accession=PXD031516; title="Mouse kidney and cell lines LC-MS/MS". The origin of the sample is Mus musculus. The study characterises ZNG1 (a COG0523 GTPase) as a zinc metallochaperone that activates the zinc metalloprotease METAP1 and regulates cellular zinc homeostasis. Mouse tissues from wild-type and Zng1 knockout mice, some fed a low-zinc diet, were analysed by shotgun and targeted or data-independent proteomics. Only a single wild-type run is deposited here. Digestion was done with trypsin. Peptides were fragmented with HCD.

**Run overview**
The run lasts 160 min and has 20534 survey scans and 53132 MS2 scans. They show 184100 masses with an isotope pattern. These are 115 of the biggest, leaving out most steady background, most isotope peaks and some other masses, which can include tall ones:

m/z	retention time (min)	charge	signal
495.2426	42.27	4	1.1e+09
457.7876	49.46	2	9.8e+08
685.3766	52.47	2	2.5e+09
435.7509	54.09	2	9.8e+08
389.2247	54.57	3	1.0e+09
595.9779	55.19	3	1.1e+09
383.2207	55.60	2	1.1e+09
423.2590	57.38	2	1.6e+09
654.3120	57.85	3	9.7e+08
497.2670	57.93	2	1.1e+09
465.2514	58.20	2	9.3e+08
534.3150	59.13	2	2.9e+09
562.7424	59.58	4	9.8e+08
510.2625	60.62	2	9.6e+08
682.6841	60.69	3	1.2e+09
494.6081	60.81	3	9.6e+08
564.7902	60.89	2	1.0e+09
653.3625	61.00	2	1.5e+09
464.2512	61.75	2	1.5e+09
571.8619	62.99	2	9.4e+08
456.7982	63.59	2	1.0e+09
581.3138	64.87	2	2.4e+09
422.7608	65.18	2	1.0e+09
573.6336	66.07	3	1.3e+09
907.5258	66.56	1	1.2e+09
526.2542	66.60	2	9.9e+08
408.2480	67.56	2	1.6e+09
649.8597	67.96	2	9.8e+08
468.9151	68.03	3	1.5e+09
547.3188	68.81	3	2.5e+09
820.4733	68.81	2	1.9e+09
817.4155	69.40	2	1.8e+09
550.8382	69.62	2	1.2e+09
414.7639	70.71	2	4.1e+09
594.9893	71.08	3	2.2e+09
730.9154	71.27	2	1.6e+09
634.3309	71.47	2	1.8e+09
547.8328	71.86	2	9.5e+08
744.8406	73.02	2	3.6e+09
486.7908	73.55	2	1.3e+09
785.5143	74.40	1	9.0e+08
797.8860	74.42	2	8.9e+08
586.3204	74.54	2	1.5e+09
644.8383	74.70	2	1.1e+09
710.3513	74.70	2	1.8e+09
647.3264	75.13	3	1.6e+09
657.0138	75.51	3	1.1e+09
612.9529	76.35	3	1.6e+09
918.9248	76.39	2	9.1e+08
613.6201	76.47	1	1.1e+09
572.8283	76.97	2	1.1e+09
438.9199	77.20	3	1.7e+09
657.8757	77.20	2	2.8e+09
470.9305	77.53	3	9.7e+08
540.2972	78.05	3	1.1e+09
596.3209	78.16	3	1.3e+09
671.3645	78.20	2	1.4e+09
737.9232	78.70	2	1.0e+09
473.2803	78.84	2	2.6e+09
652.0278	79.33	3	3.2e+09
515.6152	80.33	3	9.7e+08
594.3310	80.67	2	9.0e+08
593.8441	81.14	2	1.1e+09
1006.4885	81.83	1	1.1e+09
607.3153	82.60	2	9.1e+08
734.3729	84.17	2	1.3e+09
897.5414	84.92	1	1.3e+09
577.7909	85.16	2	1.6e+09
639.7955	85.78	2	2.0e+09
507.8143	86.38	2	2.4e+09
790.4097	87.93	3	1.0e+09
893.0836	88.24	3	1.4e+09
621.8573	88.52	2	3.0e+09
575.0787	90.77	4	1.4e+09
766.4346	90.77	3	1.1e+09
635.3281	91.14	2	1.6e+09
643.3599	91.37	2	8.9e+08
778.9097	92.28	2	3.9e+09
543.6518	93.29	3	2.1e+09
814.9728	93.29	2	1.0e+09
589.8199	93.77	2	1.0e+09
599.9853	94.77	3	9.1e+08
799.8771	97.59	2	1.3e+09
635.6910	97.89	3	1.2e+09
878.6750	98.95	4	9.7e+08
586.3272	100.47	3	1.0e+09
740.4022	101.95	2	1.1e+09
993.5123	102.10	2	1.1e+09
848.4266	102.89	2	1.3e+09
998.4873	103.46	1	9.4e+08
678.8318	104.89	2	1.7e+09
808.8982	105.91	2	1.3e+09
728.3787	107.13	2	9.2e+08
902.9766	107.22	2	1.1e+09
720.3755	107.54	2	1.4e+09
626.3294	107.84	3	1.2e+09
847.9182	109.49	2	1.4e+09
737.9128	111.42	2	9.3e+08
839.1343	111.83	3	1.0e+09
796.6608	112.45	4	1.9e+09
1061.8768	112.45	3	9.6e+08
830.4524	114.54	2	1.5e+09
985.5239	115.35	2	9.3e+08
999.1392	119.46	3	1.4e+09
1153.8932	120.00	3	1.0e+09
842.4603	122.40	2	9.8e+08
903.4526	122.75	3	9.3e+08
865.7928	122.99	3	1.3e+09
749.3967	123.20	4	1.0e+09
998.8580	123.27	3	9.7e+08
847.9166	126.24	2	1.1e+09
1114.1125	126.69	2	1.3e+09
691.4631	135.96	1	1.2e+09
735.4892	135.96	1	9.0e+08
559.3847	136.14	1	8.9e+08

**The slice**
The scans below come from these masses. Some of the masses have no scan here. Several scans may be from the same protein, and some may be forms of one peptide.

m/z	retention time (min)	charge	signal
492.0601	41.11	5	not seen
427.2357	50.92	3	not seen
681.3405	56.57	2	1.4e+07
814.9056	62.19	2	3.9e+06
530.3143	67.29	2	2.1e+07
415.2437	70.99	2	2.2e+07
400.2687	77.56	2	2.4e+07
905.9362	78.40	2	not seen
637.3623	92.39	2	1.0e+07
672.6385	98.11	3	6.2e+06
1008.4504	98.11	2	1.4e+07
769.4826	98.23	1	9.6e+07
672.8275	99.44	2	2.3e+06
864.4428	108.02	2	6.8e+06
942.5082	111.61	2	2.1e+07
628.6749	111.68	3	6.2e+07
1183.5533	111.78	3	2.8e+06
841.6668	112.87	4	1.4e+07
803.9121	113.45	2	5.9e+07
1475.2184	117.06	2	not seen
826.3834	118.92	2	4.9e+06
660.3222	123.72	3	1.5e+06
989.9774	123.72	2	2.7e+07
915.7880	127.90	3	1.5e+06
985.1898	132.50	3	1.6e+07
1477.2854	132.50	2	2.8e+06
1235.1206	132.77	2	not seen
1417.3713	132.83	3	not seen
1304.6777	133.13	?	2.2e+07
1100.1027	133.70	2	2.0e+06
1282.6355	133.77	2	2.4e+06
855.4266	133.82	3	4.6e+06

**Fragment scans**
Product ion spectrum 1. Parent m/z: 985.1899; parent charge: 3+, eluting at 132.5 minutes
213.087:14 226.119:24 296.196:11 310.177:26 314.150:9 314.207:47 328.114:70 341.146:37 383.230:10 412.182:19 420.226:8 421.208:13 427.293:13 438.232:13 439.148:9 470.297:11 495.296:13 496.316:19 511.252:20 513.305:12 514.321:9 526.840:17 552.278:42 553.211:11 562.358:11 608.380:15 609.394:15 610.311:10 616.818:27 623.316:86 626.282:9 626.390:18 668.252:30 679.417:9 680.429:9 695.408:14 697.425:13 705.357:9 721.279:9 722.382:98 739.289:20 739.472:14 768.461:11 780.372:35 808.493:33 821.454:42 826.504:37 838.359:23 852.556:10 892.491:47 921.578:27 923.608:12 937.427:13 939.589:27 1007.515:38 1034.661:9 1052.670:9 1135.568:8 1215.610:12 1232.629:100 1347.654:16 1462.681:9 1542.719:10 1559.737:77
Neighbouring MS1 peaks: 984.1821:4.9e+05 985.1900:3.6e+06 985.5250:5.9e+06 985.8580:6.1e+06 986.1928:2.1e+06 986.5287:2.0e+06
Ion assignments: y2 = 310.177, y3 = 438.232, y4 = 552.278, y5 = 623.316, y6 = 722.382, y7 = 821.454, y8 = 892.491, y9 = 1007.515, y10 = 1135.568, y11 = 1232.629, y11(2+) = 616.818, y12 = 1347.654, y13 = 1462.681, y14 = 1559.737, y14(2+) = 780.372, b3 = 314.207, b4 = 427.293, b5 = 514.321, b8 = 826.504, b9 = 939.589, b10 = 1052.670, y3-H2O = 420.226, y3-NH3 = 421.208, y6-NH3 = 705.357, y11-NH3 = 1215.610, y14-NH3 = 1542.719, b3-H2O = 296.196, b5-H2O = 496.316, b6-H2O = 609.394, b8-H2O = 808.493, b9-H2O = 921.578, b10-H2O = 1034.661, internal-PD = 213.087, internal-PQ = 226.119, internal-PDD = 328.114, internal-DPQ = 341.146, internal-PQDA = 412.182, internal-PQDAV = 511.252, internal-PDDPQD = 668.252
Proposed peptide: TVLLSLQALLAAAEPDDPQDAVVANQYK
ID confidence: 0.99

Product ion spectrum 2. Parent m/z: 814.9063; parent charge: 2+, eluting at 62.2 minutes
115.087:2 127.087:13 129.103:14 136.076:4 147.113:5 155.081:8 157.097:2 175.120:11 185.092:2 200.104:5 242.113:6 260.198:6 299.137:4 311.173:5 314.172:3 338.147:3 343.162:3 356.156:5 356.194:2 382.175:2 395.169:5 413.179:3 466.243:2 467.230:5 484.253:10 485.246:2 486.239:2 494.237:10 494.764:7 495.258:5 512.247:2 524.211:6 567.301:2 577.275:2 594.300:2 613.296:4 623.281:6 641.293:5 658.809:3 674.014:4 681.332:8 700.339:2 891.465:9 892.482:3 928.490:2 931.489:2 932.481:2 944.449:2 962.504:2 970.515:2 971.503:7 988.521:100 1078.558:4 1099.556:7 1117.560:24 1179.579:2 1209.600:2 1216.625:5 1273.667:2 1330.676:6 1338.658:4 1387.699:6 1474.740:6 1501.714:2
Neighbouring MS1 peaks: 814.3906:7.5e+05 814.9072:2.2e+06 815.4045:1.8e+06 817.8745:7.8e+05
Ion assignments: y1 = 175.120, y3 = 466.243, y4 = 594.300, y5 = 681.332, y7 = 891.465, y8 = 988.521, y8(2+) = 494.764, y9 = 1117.560, y10 = 1216.625, y11 = 1273.667, y12 = 1330.676, y13 = 1387.699, y14 = 1474.740, b2 = 155.081, b3 = 242.113, b4 = 299.137, b5 = 356.156, b6 = 413.179, b7 = 512.247, b8 = 641.293, y4-NH3 = 577.275, y8-H2O = 970.515, y8-NH3 = 971.503, y9-H2O = 1099.556, b5-H2O = 338.147, b6-H2O = 395.169, b7-H2O = 494.237, b8-H2O = 623.281, a2 = 127.087, a7 = 484.253, a8 = 613.296, internal-GV-CO = 129.103, internal-GV = 157.097, internal-PS = 185.092, internal-GGVE = 343.162, immonium Y = 136.076
Proposed peptide: GPSGGGVEPPLSQYQR
ID confidence: 0.99

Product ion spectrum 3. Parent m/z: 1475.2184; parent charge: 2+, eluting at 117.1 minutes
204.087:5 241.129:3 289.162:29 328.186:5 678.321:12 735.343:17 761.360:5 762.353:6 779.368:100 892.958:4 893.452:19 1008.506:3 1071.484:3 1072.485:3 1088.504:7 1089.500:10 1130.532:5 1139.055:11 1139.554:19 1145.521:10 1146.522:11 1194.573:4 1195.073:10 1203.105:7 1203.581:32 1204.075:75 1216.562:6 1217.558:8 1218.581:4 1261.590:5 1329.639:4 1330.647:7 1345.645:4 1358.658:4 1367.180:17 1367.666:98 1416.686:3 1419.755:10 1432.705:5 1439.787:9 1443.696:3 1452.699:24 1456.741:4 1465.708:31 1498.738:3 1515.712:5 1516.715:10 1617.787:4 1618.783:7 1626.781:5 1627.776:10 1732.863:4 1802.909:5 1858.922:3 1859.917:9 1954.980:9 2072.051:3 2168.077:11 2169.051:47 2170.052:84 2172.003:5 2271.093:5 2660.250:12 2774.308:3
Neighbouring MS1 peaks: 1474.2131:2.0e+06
Ion assignments: y3 = 289.162, y6 = 678.321, y7 = 779.368, y10 = 1088.504, y11 = 1145.521, y12 = 1216.562, y13 = 1329.639, y15 = 1515.712, y17(2+) = 892.958, y21(2+) = 1139.055, y22(2+) = 1203.581, y25(2+) = 1367.180, b3 = 328.186, b12 = 1432.705, b14 = 1618.783, b16 = 1802.909, b17 = 1859.917, b20 = 2169.051, b25(2+) = 1358.658, y7-H2O = 761.360, y7-NH3 = 762.353, y10-NH3 = 1071.484, y21-NH3(2+) = 1130.532, y22-H2O(2+) = 1194.573, y22-NH3(2+) = 1195.073, b16-NH3(2+) = 893.452, precursor-NH3(2+) = 1465.708, y10-NH3 13C = 1072.485, y10 13C = 1089.500, y21(2+) 13C = 1139.554, y11 13C = 1146.522, y22(2+) 13C = 1204.075, y12 13C = 1217.558, y13 13C = 1330.647, y15 13C = 1516.715, b20 13C = 2170.052
Proposed peptide: VDLVDEN(deam)FTELRGEIAGPPDTPYEGGR via the M+2 peak
ID confidence: 0.90

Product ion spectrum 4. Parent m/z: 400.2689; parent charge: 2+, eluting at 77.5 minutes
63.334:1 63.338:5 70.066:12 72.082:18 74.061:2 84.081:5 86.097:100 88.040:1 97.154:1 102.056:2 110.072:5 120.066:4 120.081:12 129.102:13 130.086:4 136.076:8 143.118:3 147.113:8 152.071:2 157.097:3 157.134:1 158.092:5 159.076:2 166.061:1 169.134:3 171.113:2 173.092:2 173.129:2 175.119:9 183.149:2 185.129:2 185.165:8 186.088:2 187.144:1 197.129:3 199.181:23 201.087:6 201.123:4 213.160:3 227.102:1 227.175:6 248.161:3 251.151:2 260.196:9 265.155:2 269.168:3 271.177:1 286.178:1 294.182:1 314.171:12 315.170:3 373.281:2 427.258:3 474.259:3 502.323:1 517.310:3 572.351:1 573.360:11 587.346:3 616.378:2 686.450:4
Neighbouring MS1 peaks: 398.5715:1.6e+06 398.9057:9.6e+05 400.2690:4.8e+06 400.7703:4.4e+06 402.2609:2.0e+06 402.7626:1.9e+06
Ion assignments: y1 = 147.113, y2 = 260.196, y3 = 373.281, y4 = 502.323, y5 = 573.360, y6 = 686.450, b2 = 227.175, b4 = 427.258, y1-H2O = 129.102, y1-NH3 = 130.086, a2 = 199.181, internal-LA-CO = 157.134, internal-AE-CO = 173.092, internal-LA = 185.129, internal-AE = 201.087, internal-LAE = 314.171, immonium K-NH3 = 84.081, immonium L/I = 86.097, immonium E = 102.056
Proposed peptide: LLAEILK
ID confidence: 0.98

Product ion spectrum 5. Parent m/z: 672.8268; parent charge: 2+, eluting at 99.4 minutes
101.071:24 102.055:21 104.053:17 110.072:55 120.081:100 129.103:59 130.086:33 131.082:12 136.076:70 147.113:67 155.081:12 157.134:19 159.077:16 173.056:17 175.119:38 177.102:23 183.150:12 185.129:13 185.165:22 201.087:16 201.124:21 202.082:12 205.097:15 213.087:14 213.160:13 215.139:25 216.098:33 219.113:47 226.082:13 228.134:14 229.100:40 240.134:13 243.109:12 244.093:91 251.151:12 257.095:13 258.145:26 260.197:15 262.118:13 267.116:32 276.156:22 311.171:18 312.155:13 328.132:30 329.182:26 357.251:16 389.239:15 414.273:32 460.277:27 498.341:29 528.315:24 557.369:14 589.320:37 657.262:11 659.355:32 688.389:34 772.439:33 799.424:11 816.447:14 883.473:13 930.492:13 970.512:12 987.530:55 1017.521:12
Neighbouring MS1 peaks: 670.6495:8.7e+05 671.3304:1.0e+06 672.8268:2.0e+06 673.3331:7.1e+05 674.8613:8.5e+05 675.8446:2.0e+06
Ion assignments: y1 = 147.113, y2 = 276.156, y3 = 389.239, y4 = 460.277, y5 = 589.320, y6 = 688.389, y7 = 816.447, y8 = 930.492, y9 = 1017.521, b2 = 257.095, b3 = 328.132, b6 = 657.262, y1-H2O = 129.103, y1-NH3 = 130.086, y2-H2O = 258.145, y7-NH3 = 799.424, a2 = 229.100, immonium Q = 101.071, immonium E = 102.055
Proposed peptide: C(pyrocam)IASNQVEALEK
ID confidence: 0.75
Alternative assignments: anything else (confidence 0.25)

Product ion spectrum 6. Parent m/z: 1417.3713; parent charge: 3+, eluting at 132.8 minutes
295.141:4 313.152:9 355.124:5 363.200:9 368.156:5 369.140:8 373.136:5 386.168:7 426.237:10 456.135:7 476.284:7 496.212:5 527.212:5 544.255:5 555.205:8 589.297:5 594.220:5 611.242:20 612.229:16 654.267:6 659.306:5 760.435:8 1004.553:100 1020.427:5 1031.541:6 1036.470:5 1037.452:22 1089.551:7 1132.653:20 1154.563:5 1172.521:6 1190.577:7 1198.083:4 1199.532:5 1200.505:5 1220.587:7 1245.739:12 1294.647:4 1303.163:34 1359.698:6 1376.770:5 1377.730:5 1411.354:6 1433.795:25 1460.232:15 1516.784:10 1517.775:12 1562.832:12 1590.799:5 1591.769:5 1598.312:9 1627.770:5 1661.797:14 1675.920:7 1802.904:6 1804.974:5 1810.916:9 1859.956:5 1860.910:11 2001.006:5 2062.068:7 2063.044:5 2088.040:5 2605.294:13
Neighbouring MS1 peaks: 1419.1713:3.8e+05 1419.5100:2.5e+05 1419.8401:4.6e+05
Ion assignments: y3 = 363.200, y4 = 476.284, y7 = 760.435, y9 = 1004.553, y10 = 1132.653, y11 = 1245.739, y12 = 1376.770, y13 = 1433.795, y14 = 1562.832, y15 = 1675.920, y16 = 1804.974, y18 = 2062.068, y18(2+) = 1031.541, y20(2+) = 1154.563, y21(2+) = 1198.083, y23 = 2605.294, y23(2+) = 1303.163, y24(2+) = 1359.698, y26(2+) = 1460.232, y27(2+) = 1516.784, y28(2+) = 1598.312, y32(2+) = 1810.916, b3 = 386.168, y23-NH3(2+) = 1294.647, y33-NH3(2+) = 1859.956, b3-H2O = 368.156, b3-NH3 = 369.140, b4-H2O = 496.212, b5-H2O = 611.242, b5-NH3 = 612.229, b9-H2O = 1036.470, b9-NH3 = 1037.452, b10-H2O = 1199.532, b10-NH3 = 1200.505, b14-NH3 = 1627.770, precursor-NH3(3+) = 1411.354, internal-PTN-H2O = 295.141, internal-PTN = 313.152, internal-EQD-H2O = 355.124, internal-EQD = 373.136, internal-PTNL = 426.237, internal-PTNLY = 589.297
Proposed peptide: QQEQDPTNLYISNLPLSMDEQELEGMLKPFGQVISTR via the M+1 peak
ID confidence: 0.99

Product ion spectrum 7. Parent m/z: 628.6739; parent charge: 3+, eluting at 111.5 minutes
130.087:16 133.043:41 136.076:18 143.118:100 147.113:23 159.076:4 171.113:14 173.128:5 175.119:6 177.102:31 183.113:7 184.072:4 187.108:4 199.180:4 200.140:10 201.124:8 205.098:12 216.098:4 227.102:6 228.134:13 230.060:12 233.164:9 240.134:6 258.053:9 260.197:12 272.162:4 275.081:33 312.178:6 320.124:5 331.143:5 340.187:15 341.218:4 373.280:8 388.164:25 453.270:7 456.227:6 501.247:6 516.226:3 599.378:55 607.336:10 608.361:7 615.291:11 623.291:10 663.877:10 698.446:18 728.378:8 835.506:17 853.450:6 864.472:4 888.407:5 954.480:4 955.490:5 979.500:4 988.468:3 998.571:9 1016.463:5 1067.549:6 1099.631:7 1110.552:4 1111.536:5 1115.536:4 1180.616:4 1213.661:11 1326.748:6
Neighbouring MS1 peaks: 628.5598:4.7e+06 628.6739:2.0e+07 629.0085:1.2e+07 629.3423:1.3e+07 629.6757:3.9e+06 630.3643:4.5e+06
Ion assignments: y1 = 147.113, y2 = 260.197, y3 = 373.280, y5 = 599.378, y6 = 698.446, y7 = 835.506, y8 = 998.571, y10 = 1213.661, y10(2+) = 607.336, y11 = 1326.748, y11(2+) = 663.877, b2 = 171.113, b3 = 331.143, y1-NH3 = 130.087, y6-NH3(2+) = 341.218, a2 = 143.118, internal-NL-CO = 200.140, internal-NT = 216.098, internal-PE = 227.102, internal-NL = 228.134, internal-C(cam)N = 275.081, internal-PEL = 340.187, internal-IC(cam)N = 388.164, internal-PELI = 453.270, internal-IC(cam)NL = 501.247, immonium C(cam) = 133.043, immonium Y = 136.076
Proposed peptide: GIC(cam)NLLNTYHVPELIK
ID confidence: 0.99

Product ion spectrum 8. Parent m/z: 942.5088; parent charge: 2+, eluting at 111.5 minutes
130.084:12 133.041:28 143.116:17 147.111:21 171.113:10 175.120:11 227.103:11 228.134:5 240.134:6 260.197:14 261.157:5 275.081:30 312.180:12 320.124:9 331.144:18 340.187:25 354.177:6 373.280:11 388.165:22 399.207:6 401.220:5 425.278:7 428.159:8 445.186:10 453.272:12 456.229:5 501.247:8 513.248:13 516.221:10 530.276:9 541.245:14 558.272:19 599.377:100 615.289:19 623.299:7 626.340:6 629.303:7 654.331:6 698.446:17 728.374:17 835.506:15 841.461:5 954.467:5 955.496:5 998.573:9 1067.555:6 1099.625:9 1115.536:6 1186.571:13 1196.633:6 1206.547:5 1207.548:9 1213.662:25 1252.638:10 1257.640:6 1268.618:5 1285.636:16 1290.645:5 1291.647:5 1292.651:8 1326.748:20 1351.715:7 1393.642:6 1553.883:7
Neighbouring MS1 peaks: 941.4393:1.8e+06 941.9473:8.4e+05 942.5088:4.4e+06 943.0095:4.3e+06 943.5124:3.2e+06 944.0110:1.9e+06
Same neutral mass as scan 7, at another charge and at about the same time. Recurring here: that scan's y2, y3, y5, y6, y7, y8, y10 and y11.
Ion assignments: y1 = 147.111, y2 = 260.197, y3 = 373.280, y5 = 599.377, y6 = 698.446, y7 = 835.506, y8 = 998.573, y9 = 1099.625, y10 = 1213.662, y11 = 1326.748, y13 = 1553.883, b2 = 171.113, b3 = 331.144, b4 = 445.186, b5 = 558.272, b10 = 1186.571, b11 = 1285.636, y1-NH3 = 130.084, y10-NH3 = 1196.633, b4-NH3 = 428.159, b5-NH3 = 541.245, b6-NH3 = 654.331, b11-NH3 = 1268.618, a2 = 143.116, a5 = 530.276, a11 = 1257.640, internal-PE = 227.103, internal-NL = 228.134, internal-C(cam)N = 275.081, internal-PEL = 340.187, internal-IC(cam)N = 388.165, internal-PELI = 453.272, internal-IC(cam)NL = 501.247, internal-NTYH = 516.221
Proposed peptide: GIC(cam)NLLNTYHVPELIK
ID confidence: 0.99

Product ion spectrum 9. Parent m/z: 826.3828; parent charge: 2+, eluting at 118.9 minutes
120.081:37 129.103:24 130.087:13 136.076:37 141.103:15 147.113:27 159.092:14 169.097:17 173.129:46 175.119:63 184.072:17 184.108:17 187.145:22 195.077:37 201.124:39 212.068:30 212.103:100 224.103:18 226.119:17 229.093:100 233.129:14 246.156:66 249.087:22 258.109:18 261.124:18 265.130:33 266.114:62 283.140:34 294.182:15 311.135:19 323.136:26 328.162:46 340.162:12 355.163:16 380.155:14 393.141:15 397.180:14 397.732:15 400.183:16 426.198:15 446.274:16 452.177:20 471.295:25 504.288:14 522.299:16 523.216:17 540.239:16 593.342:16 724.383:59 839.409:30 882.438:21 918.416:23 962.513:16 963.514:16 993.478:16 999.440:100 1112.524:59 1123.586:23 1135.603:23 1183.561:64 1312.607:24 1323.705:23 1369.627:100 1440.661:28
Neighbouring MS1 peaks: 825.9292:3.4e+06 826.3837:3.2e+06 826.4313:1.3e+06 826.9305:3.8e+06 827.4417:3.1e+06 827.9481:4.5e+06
Ion assignments: y1 = 175.119, y2 = 246.156, y4 = 446.274, y5 = 593.342, y6 = 724.383, y7 = 839.409, y8 = 999.440, y9 = 1112.524, y10 = 1183.561, y11 = 1312.607, y12 = 1369.627, y13 = 1440.661, b2 = 212.103, b3 = 283.140, b4 = 340.162, b6 = 540.239, b2-NH3 = 195.077, b3-H2O = 265.130, b3-NH3 = 266.114, b4-NH3 = 323.136, b5-NH3 = 452.177, b6-NH3 = 523.216, a2 = 184.108, internal-PA-CO = 141.103, internal-PA = 169.097, internal-SL-CO = 173.129, internal-SL = 201.124, internal-PAG = 226.119, internal-AGE = 258.109, internal-PAGE = 355.163, internal-PAGEA = 426.198, immonium F = 120.081
Proposed peptide: NPAGEAIC(cam)DMFSLAR
ID confidence: 0.99
Further peaks fit a co-eluting peptide: NNVSLLQSC(cam)IDLFK (2+), giving y1 = 147.113, b2 = 229.093, y2 = 294.182, b3 = 328.162, y7 = 882.438, y9 = 1123.586, y11 = 1323.705

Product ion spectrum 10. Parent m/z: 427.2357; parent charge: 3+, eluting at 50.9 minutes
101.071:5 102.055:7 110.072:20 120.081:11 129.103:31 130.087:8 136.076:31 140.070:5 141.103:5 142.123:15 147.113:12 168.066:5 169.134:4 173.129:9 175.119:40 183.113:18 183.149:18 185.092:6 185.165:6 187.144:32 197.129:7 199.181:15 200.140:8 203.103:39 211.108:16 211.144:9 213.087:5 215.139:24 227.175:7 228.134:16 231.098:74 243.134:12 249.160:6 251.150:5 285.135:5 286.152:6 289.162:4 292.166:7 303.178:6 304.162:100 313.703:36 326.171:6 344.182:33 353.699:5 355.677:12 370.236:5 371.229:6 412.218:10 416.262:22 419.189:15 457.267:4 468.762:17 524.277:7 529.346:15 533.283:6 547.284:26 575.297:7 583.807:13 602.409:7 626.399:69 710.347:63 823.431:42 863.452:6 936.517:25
Ion assignments: y1 = 175.119, y2 = 304.162, y3 = 419.189, y4 = 547.284, y5 = 710.347, y5(2+) = 355.677, y6 = 823.431, y6(2+) = 412.218, y7 = 936.517, y7(2+) = 468.762, y8(2+) = 533.283, y9(2+) = 583.807, b2 = 215.139, b3 = 344.182, b4 = 457.267, y2-H2O = 286.152, y8-H2O(2+) = 524.277, y9-NH3(2+) = 575.297, b2-H2O = 197.129, b3-H2O = 326.171, a2 = 187.144, internal-LL-CO = 199.181, internal-TE-CO = 203.103, internal-TE-H2O = 213.087, internal-LL = 227.175, internal-TE = 231.098, internal-EL = 243.134, internal-YK = 292.166, immonium E = 102.055, immonium Y = 136.076
Proposed peptide: ITELLYKDER
ID confidence: 0.99

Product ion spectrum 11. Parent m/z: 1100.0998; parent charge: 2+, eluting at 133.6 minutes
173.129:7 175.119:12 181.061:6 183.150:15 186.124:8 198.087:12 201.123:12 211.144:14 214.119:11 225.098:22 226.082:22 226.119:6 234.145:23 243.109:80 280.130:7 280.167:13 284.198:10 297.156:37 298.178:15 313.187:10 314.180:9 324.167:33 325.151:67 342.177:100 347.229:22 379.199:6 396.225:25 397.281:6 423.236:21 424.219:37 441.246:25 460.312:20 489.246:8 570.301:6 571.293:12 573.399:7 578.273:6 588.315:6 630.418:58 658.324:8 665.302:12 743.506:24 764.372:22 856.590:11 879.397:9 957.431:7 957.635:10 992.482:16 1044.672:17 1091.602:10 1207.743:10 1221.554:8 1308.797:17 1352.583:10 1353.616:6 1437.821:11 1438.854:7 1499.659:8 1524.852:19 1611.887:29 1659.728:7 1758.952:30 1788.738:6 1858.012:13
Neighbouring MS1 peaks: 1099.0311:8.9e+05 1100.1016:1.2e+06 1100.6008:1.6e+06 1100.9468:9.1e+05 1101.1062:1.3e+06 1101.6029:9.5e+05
Ion assignments: y2 = 234.145, y3 = 347.229, y4 = 460.312, y5 = 573.399, y6 = 630.418, y7 = 743.506, y8 = 856.590, y9 = 957.635, y10 = 1044.672, y13 = 1437.821, y14 = 1524.852, y15 = 1611.887, y16 = 1758.952, y17 = 1858.012, b2 = 243.109, b3 = 342.177, b4 = 441.246, b5 = 588.315, b2-H2O = 225.098, b2-NH3 = 226.082, b3-H2O = 324.167, b3-NH3 = 325.151, b4-H2O = 423.236, b4-NH3 = 424.219, b5-H2O = 570.301, b5-NH3 = 571.293, b6-NH3 = 658.324, a3 = 314.180, internal-LS-CO = 173.129, internal-NV-CO = 186.124, internal-LS = 201.123, internal-NV = 214.119, internal-LIG = 284.198, internal-NVV = 313.187, internal-LIGL = 397.281
Proposed peptide: QNVVFSSETYSTLIGLLLSK
ID confidence: 0.99

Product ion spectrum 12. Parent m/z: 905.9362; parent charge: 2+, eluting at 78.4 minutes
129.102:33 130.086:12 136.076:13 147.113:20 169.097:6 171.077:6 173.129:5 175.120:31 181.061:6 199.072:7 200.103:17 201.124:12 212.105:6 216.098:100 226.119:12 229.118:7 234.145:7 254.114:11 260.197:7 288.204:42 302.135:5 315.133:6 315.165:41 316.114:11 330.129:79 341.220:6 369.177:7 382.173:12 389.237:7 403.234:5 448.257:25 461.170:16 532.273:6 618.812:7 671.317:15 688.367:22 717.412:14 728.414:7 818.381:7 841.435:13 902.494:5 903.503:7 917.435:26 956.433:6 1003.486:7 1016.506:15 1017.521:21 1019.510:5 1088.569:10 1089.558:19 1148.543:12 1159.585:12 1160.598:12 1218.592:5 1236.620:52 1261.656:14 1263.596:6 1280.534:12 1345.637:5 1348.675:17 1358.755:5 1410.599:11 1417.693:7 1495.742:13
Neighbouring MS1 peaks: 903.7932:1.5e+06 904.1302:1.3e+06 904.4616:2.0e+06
Ion assignments: y1 = 147.113, y2 = 234.145, y7 = 818.381, y11 = 1236.620, y11(2+) = 618.812, b3 = 330.129, b4 = 461.170, b6 = 671.317, y1-H2O = 129.102, y1-NH3 = 130.086, y11-H2O = 1218.592, a3 = 302.135
Proposed peptide: DDVMLPALHFHQGDSK via the M+1 peak
ID confidence: 0.90

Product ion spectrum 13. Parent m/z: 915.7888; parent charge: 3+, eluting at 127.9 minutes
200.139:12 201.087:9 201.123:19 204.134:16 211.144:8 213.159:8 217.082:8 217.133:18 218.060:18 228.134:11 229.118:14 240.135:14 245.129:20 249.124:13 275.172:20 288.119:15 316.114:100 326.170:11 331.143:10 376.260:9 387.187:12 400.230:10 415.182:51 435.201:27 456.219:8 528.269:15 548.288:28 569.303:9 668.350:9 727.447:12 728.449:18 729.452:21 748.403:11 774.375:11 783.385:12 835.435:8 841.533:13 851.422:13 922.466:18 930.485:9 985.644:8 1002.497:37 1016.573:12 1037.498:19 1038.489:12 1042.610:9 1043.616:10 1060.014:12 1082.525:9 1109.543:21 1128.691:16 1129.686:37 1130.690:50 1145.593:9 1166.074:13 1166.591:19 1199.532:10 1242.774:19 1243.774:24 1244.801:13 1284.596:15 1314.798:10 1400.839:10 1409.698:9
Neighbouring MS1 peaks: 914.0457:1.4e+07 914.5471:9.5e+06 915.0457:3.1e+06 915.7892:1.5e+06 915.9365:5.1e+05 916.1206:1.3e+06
Ion assignments: y2 = 204.134, y3 = 275.172, y4 = 435.201, y5 = 548.288, y7 = 748.403, y8 = 835.435, y9 = 922.466, y10 = 1037.498, y18(2+) = 1002.497, y19(2+) = 1060.014, y20(2+) = 1109.543, y21(2+) = 1166.074, b3 = 316.114, b4 = 415.182, b5 = 528.269, b12 = 1409.698, y15-NH3(2+) = 774.375, a3 = 288.119, a4 = 387.187, internal-AE = 201.087, internal-SI = 201.123, internal-PL = 211.144, internal-VI = 213.159, internal-EV = 229.118, internal-PLD = 326.170
Proposed peptide: DAEVIVDWRPLDDALDSSSILC(cam)AGK
ID confidence: 0.99

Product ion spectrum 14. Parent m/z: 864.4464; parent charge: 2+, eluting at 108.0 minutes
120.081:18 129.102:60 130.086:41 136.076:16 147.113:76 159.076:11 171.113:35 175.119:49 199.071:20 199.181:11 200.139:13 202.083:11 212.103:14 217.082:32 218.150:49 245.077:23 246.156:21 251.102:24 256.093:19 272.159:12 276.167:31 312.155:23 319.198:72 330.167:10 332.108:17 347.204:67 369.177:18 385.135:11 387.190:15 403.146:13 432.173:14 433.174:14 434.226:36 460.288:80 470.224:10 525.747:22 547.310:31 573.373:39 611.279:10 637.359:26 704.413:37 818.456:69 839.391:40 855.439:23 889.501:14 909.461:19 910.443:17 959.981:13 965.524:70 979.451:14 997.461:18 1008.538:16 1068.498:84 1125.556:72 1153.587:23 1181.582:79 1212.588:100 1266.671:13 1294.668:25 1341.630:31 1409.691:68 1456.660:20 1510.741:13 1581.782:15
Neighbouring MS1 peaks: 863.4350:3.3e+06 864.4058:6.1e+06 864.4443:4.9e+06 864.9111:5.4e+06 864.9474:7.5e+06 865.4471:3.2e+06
Ion assignments: y1 = 147.113, y2 = 218.150, y3 = 319.198, y4 = 434.226, y5 = 547.310, y8 = 818.456, y9 = 889.501, y12(2+) = 637.359, b5 = 611.279, b7 = 839.391, b9 = 997.461, b10 = 1068.498, b11 = 1181.582, b12 = 1294.668, b13 = 1409.691, b14 = 1510.741, b15 = 1581.782, y1-H2O = 129.102, y1-NH3 = 130.086, y2-H2O = 200.139, b9-H2O = 979.451, b10-H2O(2+) = 525.747, a3 = 312.155, a11 = 1153.587, a12 = 1266.671, precursor-H2O(2+) = 855.439, internal-AS = 159.076, internal-DT-H2O = 199.071, internal-DT = 217.082, internal-SAI = 272.159, internal-LDT = 330.167, internal-LDAS = 387.190
Proposed peptide: (pyro)-QEVDRLDASAILDTAK
ID confidence: 0.99

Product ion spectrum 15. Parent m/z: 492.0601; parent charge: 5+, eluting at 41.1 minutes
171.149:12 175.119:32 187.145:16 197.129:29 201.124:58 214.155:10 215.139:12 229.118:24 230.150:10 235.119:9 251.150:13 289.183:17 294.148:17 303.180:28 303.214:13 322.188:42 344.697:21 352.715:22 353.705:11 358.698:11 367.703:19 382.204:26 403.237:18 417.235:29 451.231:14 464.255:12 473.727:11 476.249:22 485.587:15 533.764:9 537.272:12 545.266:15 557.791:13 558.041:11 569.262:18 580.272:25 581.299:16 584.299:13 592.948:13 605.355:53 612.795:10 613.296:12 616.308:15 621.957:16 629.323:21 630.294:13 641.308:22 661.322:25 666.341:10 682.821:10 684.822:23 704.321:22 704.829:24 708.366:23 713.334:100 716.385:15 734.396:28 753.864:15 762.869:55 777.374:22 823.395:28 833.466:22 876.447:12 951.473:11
Ion assignments: y1 = 175.119, y2 = 322.188, y3 = 451.231, y4 = 580.272, y5 = 708.366, y6 = 823.395, y7(2+) = 476.249, y8(2+) = 533.764, y10(2+) = 612.795, y11(2+) = 641.308, y12(2+) = 684.822, y13(2+) = 713.334, y14(2+) = 762.869, b2 = 229.118, b7 = 833.466, b7(2+) = 417.235, b14(3+) = 464.255, y14-H2O(2+) = 753.864, a2 = 201.124, internal-TL-CO = 187.145, internal-TL-H2O = 197.129, internal-TL = 215.139, internal-PH = 235.119, y10(2+) 13C = 613.296
Proposed peptide: VETLRPHVVGSGGTDKDKEEFR
ID confidence: 0.90

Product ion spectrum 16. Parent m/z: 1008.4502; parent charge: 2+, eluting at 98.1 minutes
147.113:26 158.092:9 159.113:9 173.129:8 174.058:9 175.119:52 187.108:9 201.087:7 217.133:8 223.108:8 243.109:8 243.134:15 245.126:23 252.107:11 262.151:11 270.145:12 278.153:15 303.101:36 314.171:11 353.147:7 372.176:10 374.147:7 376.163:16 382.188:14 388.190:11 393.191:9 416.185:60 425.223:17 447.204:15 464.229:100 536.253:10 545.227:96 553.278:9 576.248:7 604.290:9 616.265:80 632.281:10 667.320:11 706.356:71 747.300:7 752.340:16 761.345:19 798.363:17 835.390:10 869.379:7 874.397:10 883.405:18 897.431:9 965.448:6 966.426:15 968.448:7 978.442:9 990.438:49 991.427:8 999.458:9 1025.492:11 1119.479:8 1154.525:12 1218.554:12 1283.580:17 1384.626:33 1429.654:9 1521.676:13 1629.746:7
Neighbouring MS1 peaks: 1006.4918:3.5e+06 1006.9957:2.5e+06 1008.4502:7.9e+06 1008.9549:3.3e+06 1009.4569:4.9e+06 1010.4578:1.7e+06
Ion assignments: y1 = 147.113, y2 = 278.153, y3 = 425.223, y4 = 553.278, y5 = 667.320, y6 = 798.363, y7 = 897.431, y8 = 1025.492, y9 = 1154.525, y10 = 1283.580, y11 = 1384.626, y12 = 1521.676, y12(2+) = 761.345, y14(2+) = 883.405, b5 = 632.281, b8 = 991.427, b9 = 1119.479, b10 = 1218.554, y4-NH3 = 536.253, y12-H2O(2+) = 752.340, y14-H2O(2+) = 874.397, a2 = 223.108, a5 = 604.290, precursor-H2O(2+) = 999.458, internal-MNQ = 374.147, internal-PFH = 382.188
Proposed peptide: YSPFHTEEQVMNQFMK
ID confidence: 0.99

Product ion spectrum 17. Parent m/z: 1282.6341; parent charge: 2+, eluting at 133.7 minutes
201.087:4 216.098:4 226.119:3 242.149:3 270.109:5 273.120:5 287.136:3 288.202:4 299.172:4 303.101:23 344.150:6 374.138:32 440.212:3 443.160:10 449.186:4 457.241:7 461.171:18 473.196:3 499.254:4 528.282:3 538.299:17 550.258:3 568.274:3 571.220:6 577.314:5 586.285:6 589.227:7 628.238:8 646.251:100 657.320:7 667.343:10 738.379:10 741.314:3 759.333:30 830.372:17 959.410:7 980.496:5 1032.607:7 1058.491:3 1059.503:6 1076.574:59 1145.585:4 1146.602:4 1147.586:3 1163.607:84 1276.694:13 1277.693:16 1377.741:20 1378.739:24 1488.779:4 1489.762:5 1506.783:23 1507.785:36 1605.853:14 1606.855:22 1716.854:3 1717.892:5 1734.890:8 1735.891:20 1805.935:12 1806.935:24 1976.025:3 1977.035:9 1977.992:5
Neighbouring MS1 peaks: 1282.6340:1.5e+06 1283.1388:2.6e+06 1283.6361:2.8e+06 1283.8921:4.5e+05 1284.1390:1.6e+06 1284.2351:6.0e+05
Ion assignments: y2 = 288.202, y4 = 538.299, y5 = 667.343, y6 = 738.379, y9 = 1076.574, y10 = 1163.607, y11 = 1276.694, y12 = 1377.741, y13 = 1506.783, y14 = 1605.853, y15 = 1734.890, y16 = 1805.935, y18 = 1976.025, b2 = 303.101, b3 = 374.138, b4 = 461.171, b5 = 589.227, b6 = 646.251, b7 = 759.333, b8 = 830.372, b9 = 959.410, b10 = 1058.491, y10-H2O = 1145.585, y13-H2O = 1488.779, y13-NH3 = 1489.762, b4-H2O = 443.160, b5-H2O = 571.220, b6-H2O = 628.238, internal-EA = 201.087, internal-SQ = 216.098, internal-PQ = 226.119, internal-QL = 242.149, internal-SQG = 273.120, internal-ASQ = 287.136, internal-QGL = 299.172, y11 13C = 1277.693, y12 13C = 1378.739, y13 13C = 1507.785, y14 13C = 1606.855, y16 13C = 1806.935
Proposed peptide: (ac)-MEASQGLAEVETLSPQLAESYLR
ID confidence: 0.99

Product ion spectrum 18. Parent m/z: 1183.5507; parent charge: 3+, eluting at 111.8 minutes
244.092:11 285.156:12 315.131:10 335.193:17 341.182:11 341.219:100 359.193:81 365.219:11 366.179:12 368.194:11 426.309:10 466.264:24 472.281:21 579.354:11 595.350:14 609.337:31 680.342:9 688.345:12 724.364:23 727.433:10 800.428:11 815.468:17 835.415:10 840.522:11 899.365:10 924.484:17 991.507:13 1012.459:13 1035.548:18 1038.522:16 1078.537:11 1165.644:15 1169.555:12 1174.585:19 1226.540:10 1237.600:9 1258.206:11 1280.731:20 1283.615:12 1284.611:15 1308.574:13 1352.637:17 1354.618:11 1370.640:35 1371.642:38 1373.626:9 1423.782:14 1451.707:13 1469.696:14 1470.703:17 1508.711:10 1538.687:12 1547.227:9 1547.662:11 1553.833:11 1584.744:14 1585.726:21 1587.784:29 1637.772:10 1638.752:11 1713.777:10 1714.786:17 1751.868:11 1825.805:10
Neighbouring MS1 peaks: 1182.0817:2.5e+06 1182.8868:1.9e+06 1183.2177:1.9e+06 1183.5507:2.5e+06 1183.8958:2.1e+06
Ion assignments: y3 = 359.193, y4 = 472.281, y5 = 609.337, y6 = 724.364, y8 = 924.484, y9 = 1038.522, y10 = 1169.555, y11 = 1283.615, y12 = 1370.640, y13 = 1469.696, y14 = 1584.744, y15 = 1713.777, y23(2+) = 1308.574, b3 = 341.219, y3-H2O = 341.182, y12-H2O = 1352.637, y13-H2O = 1451.707, b6-NH3 = 595.350, b29-H2O(2+) = 1585.726, internal-QD = 244.092, internal-NLG = 285.156, internal-AQD = 315.131, internal-IDH = 366.179, y11 13C = 1284.611, y12 13C = 1371.642, y13 13C = 1470.703, y15 13C = 1714.786
Proposed peptide: LLNLGTATFSAQDEN(deam)EQEDVSNMNSIDHLPDK via the M+2 peak
ID confidence: 0.40
Alternative assignments: LLNLGTATFSAQDENEQEDVSNMNSIDHLPDK via the M+3 peak (confidence 0.25); LLNLGTATFSAQ(deam)DENEQEDVSNMNSIDHLPDK via the M+2 peak (confidence 0.10); LLNLGTATFSAQDENEQ(deam)EDVSNMNSIDHLPDK via the M+2 peak (confidence 0.10); anything else (confidence 0.15)
The 1 Da shift has two readings: isotope or deamidation.

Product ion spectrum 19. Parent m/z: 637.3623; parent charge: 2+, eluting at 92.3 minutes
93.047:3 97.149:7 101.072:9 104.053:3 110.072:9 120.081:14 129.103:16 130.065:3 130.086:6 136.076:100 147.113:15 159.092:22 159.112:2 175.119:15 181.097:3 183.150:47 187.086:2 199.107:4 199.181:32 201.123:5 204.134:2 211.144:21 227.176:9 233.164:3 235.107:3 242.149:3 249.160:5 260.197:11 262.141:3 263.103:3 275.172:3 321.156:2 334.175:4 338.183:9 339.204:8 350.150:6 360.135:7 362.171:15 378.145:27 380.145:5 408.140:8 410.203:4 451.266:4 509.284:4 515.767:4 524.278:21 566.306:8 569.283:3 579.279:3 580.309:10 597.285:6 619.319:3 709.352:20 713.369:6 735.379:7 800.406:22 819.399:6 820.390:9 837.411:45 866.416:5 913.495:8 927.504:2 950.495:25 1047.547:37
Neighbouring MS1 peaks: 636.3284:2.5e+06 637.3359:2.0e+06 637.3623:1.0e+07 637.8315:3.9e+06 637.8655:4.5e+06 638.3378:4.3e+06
Ion assignments: y1 = 175.119, y2 = 338.183, y3 = 451.266, y4 = 580.309, y5 = 709.352, y6 = 837.411, y7 = 950.495, y8 = 1047.547, y8(2+) = 524.278, b2 = 227.176, y2-NH3 = 321.156, y6-H2O = 819.399, y6-NH3 = 820.390, y6-H2O(2+) = 410.203, y8-NH3(2+) = 515.767, a2 = 199.181, internal-LP-CO = 183.150, internal-LP = 211.144, internal-LQ = 242.149, internal-PLQ = 339.204, internal-PLQEE = 597.285, immonium Q = 101.072, immonium Y = 136.076
Proposed peptide: LLPLQEEIYR
ID confidence: 0.99

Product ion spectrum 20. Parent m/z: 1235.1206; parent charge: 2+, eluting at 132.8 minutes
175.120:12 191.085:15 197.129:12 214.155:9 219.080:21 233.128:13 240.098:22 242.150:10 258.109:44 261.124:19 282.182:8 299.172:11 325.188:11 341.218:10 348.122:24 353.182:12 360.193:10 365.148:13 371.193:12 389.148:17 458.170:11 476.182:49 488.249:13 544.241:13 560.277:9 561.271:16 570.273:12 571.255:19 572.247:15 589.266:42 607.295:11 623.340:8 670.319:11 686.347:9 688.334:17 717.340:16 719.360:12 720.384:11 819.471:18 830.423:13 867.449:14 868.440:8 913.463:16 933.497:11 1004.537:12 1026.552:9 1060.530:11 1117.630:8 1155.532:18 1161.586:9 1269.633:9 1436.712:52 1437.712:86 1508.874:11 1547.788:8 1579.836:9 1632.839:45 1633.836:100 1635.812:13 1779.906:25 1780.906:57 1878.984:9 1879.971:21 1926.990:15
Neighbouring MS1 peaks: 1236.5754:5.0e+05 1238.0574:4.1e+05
Ion assignments: y5 = 607.295, y6 = 720.384, y7 = 867.449, y9 = 1155.532, y12 = 1436.712, y14 = 1632.839, y15 = 1779.906, y16 = 1878.984, b2 = 219.080, b3 = 348.122, b4 = 476.182, b5 = 589.266, b6 = 688.334, b4-H2O = 458.170, b5-H2O = 571.255, b5-NH3 = 572.247, a2 = 191.085, a5 = 561.271, internal-PAI = 282.182, internal-QIV = 341.218, internal-EQI-H2O = 353.182, internal-EQI = 371.193, internal-MEQ = 389.148, internal-PAIC(cam)Q = 570.273, internal-PAIC(cam)QF = 717.340, y12 13C = 1437.712, y14 13C = 1633.836, y15 13C = 1780.906
Proposed peptide: SMEQIVFPVPAIC(cam)QFLTEETK via the M+2 peak
ID confidence: 0.99

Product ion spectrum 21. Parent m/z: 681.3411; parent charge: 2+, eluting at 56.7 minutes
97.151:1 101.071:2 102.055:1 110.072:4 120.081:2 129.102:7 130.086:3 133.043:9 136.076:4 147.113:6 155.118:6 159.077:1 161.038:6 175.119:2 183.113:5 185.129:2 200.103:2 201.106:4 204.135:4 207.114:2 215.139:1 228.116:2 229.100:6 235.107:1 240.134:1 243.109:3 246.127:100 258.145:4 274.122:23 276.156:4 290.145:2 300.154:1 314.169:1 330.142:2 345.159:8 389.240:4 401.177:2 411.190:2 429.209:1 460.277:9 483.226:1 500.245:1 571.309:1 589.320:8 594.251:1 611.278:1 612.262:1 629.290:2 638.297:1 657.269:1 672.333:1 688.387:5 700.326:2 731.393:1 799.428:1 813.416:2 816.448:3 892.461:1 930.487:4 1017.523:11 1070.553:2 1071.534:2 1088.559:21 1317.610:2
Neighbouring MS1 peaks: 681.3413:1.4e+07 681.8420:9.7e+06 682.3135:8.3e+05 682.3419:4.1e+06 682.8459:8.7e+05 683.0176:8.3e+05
Ion assignments: y1 = 147.113, y2 = 276.156, y3 = 389.240, y4 = 460.277, y5 = 589.320, y6 = 688.387, y7 = 816.448, y8 = 930.487, y9 = 1017.523, y10 = 1088.559, b2 = 274.122, b3 = 345.159, y1-H2O = 129.102, y1-NH3 = 130.086, y2-H2O = 258.145, y5-H2O = 571.309, y7-NH3 = 799.428, y10-H2O = 1070.553, y10-NH3 = 1071.534, b6-NH3 = 657.269, a1 = 133.043, a2 = 246.127, precursor-H2O(2+) = 672.333, internal-AS = 159.077, internal-IA = 185.129, internal-NQ = 243.109, internal-VEA = 300.154, internal-EAL = 314.169, internal-SNQ = 330.142, internal-ASNQ = 401.177, internal-SNQV = 429.209, immonium Q = 101.071, immonium E = 102.055
Proposed peptide: C(cam)IASNQVEALEK
ID confidence: 0.99

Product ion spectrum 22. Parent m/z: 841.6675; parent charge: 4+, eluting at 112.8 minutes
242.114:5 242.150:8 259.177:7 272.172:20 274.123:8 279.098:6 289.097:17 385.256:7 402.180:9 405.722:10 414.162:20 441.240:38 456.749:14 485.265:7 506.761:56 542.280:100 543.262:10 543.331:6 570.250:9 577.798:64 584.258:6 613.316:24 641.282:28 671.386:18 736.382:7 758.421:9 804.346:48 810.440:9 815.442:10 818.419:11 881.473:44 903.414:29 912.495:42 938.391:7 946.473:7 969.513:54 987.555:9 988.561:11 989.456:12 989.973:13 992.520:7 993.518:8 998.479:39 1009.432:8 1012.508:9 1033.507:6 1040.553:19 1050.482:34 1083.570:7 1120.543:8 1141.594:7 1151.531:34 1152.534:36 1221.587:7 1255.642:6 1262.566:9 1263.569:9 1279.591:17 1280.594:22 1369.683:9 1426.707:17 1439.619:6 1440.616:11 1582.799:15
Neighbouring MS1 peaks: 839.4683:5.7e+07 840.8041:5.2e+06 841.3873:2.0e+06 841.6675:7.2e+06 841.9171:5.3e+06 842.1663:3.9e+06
Ion assignments: y2 = 272.172, y3 = 385.256, y5 = 543.331, y7 = 671.386, y8 = 758.421, y9 = 815.442, y10 = 912.495, y10(2+) = 456.749, y11 = 969.513, y11(2+) = 485.265, y12 = 1040.553, y13 = 1141.594, y15 = 1255.642, y18 = 1426.707, y20 = 1582.799, y26(2+) = 1033.507, b15 = 1369.683, internal-PGS = 242.114
Proposed peptide: (fo)-AASKPIEAAM(ox)AAAAAPGSGNGVGGGGGTAGPGSGAGTLPR
ID confidence: 0.30
Alternative assignments: anything else (confidence 0.70)

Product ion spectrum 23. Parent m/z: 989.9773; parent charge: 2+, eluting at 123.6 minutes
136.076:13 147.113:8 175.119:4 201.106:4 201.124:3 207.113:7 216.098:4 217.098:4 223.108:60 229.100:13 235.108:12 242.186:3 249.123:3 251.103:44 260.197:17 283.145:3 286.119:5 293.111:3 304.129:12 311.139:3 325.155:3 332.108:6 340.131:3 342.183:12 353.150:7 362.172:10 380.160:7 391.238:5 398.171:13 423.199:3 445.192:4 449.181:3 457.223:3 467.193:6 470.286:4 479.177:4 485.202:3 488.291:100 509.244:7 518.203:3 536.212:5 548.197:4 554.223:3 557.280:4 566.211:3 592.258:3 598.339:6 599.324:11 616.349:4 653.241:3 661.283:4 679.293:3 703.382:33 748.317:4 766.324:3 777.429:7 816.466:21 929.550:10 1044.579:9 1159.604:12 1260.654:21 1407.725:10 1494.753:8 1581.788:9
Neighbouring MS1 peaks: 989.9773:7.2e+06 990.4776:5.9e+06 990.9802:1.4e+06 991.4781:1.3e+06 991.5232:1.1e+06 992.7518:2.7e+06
Ion assignments: y1 = 147.113, y2 = 260.197, y3 = 391.238, y4 = 488.291, y5 = 616.349, y6 = 703.382, y7 = 816.466, y8 = 929.550, y9 = 1044.579, y10 = 1159.604, y11 = 1260.654, y12 = 1407.725, y13 = 1494.753, y14 = 1581.788, b2 = 251.103, b3 = 398.171, b4 = 485.202, y2-H2O = 242.186, y5-NH3 = 599.324, b3-H2O = 380.160, b4-H2O = 467.193, b5-H2O = 554.223, a2 = 223.108, internal-PM-CO = 201.106, internal-IS = 201.124, internal-FS-CO = 207.113, internal-SQ = 216.098, internal-FS-H2O = 217.098, internal-PM = 229.100, internal-FS = 235.108, internal-FT = 249.123, internal-YF-CO = 283.145, internal-YF = 311.139, internal-TDD = 332.108, internal-PML = 342.183, internal-TDDI = 445.192, internal-FTDD = 479.177, immonium Y = 136.076
Proposed peptide: SYFSSFTDDIISQPMLK
ID confidence: 0.99

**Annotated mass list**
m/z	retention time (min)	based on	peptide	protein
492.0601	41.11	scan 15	VETLRPHVVGSGGTDKDKEEFR	Mark2
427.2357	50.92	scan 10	ITELLYKDER	Lrpprc
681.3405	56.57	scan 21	C(cam)IASNQVEALEK	Lrpprc
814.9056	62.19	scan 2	GPSGGGVEPPLSQYQR	Nup88
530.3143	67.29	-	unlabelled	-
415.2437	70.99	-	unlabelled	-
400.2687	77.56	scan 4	LLAEILK	Lrpprc (or a close relative)
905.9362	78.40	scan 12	DDVMLPALHFHQGDSK via the M+1 peak	Tbc1d15
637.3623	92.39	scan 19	LLPLQEEIYR	Ercc6l
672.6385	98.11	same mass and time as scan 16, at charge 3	YSPFHTEEQVMNQFMK	Morc2a
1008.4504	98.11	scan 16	YSPFHTEEQVMNQFMK	Morc2a
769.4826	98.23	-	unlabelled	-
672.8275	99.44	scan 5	C(pyrocam)IASNQVEALEK (uncertain)	Lrpprc, if the peptide is right
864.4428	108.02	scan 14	(pyro)-QEVDRLDASAILDTAK	Lrpprc
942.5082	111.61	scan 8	GIC(cam)NLLNTYHVPELIK	Lrpprc
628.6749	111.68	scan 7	GIC(cam)NLLNTYHVPELIK	Lrpprc
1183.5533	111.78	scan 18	LLNLGTATFSAQDEN(deam)EQEDVSNMNSIDHLPDK via the M+2 peak (uncertain)	Ercc6l
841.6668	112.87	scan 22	(fo)-AASKPIEAAM(ox)AAAAAPGSGNGVGGGGGTAGPGSGAGTLPR (only a guess)	Tomm70, if the peptide is right
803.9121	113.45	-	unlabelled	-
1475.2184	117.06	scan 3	VDLVDEN(deam)FTELRGEIAGPPDTPYEGGR via the M+2 peak	Ube2k
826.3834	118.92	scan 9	NPAGEAIC(cam)DMFSLAR	Ercc6l
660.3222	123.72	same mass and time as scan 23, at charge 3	SYFSSFTDDIISQPMLK	Tomm70
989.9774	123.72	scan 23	SYFSSFTDDIISQPMLK	Tomm70
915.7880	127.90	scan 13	DAEVIVDWRPLDDALDSSSILC(cam)AGK	Tbc1d15
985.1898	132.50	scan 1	TVLLSLQALLAAAEPDDPQDAVVANQYK	Ube2k
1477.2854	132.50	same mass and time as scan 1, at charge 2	TVLLSLQALLAAAEPDDPQDAVVANQYK	Ube2k
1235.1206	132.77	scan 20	SMEQIVFPVPAIC(cam)QFLTEETK via the M+2 peak	Itpr3
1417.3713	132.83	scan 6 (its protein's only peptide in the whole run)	QQEQDPTNLYISNLPLSMDEQELEGMLKPFGQVISTR via the M+1 peak	Rbms2 (rests on one peptide)
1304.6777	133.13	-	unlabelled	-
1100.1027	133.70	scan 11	QNVVFSSETYSTLIGLLLSK	Lrpprc
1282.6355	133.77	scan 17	(ac)-MEASQGLAEVETLSPQLAESYLR	Ercc6l
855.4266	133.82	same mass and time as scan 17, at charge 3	(ac)-MEASQGLAEVETLSPQLAESYLR	Ercc6l

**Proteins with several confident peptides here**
- Scans 1 and 3: 2 peptides of Ubiquitin-conjugating enzyme E2 K (Ube2k, P61087). These scans cover residues 29-55 and 108-135 of its 200 residues.
- Scans 4, 7, 8, 10, 11, 14 and 21: 6 peptides of Leucine-rich PPR motif-containing protein, mitochondrial (Lrpprc, Q6PB66). These scans cover residues 559-568, 624-639, 734-749, 929-940, 994-1000 and 1060-1079 of its 1392 residues. 1 of the peptides could also come from a close relative. Scan 5 may belong here too.
- Scans 9, 17, 18 and 19: 4 peptides of DNA excision repair protein ERCC-6-like (Ercc6l, Q8BHK9). These scans cover residues 1-23, 350-364, 374-383 and 425-456 of its 1240 residues.
- Scans 12 and 13: 2 peptides of TBC1 domain family member 15 (Tbc1d15, Q9CXF4). These scans cover residues 44-68 and 156-171 of its 671 residues.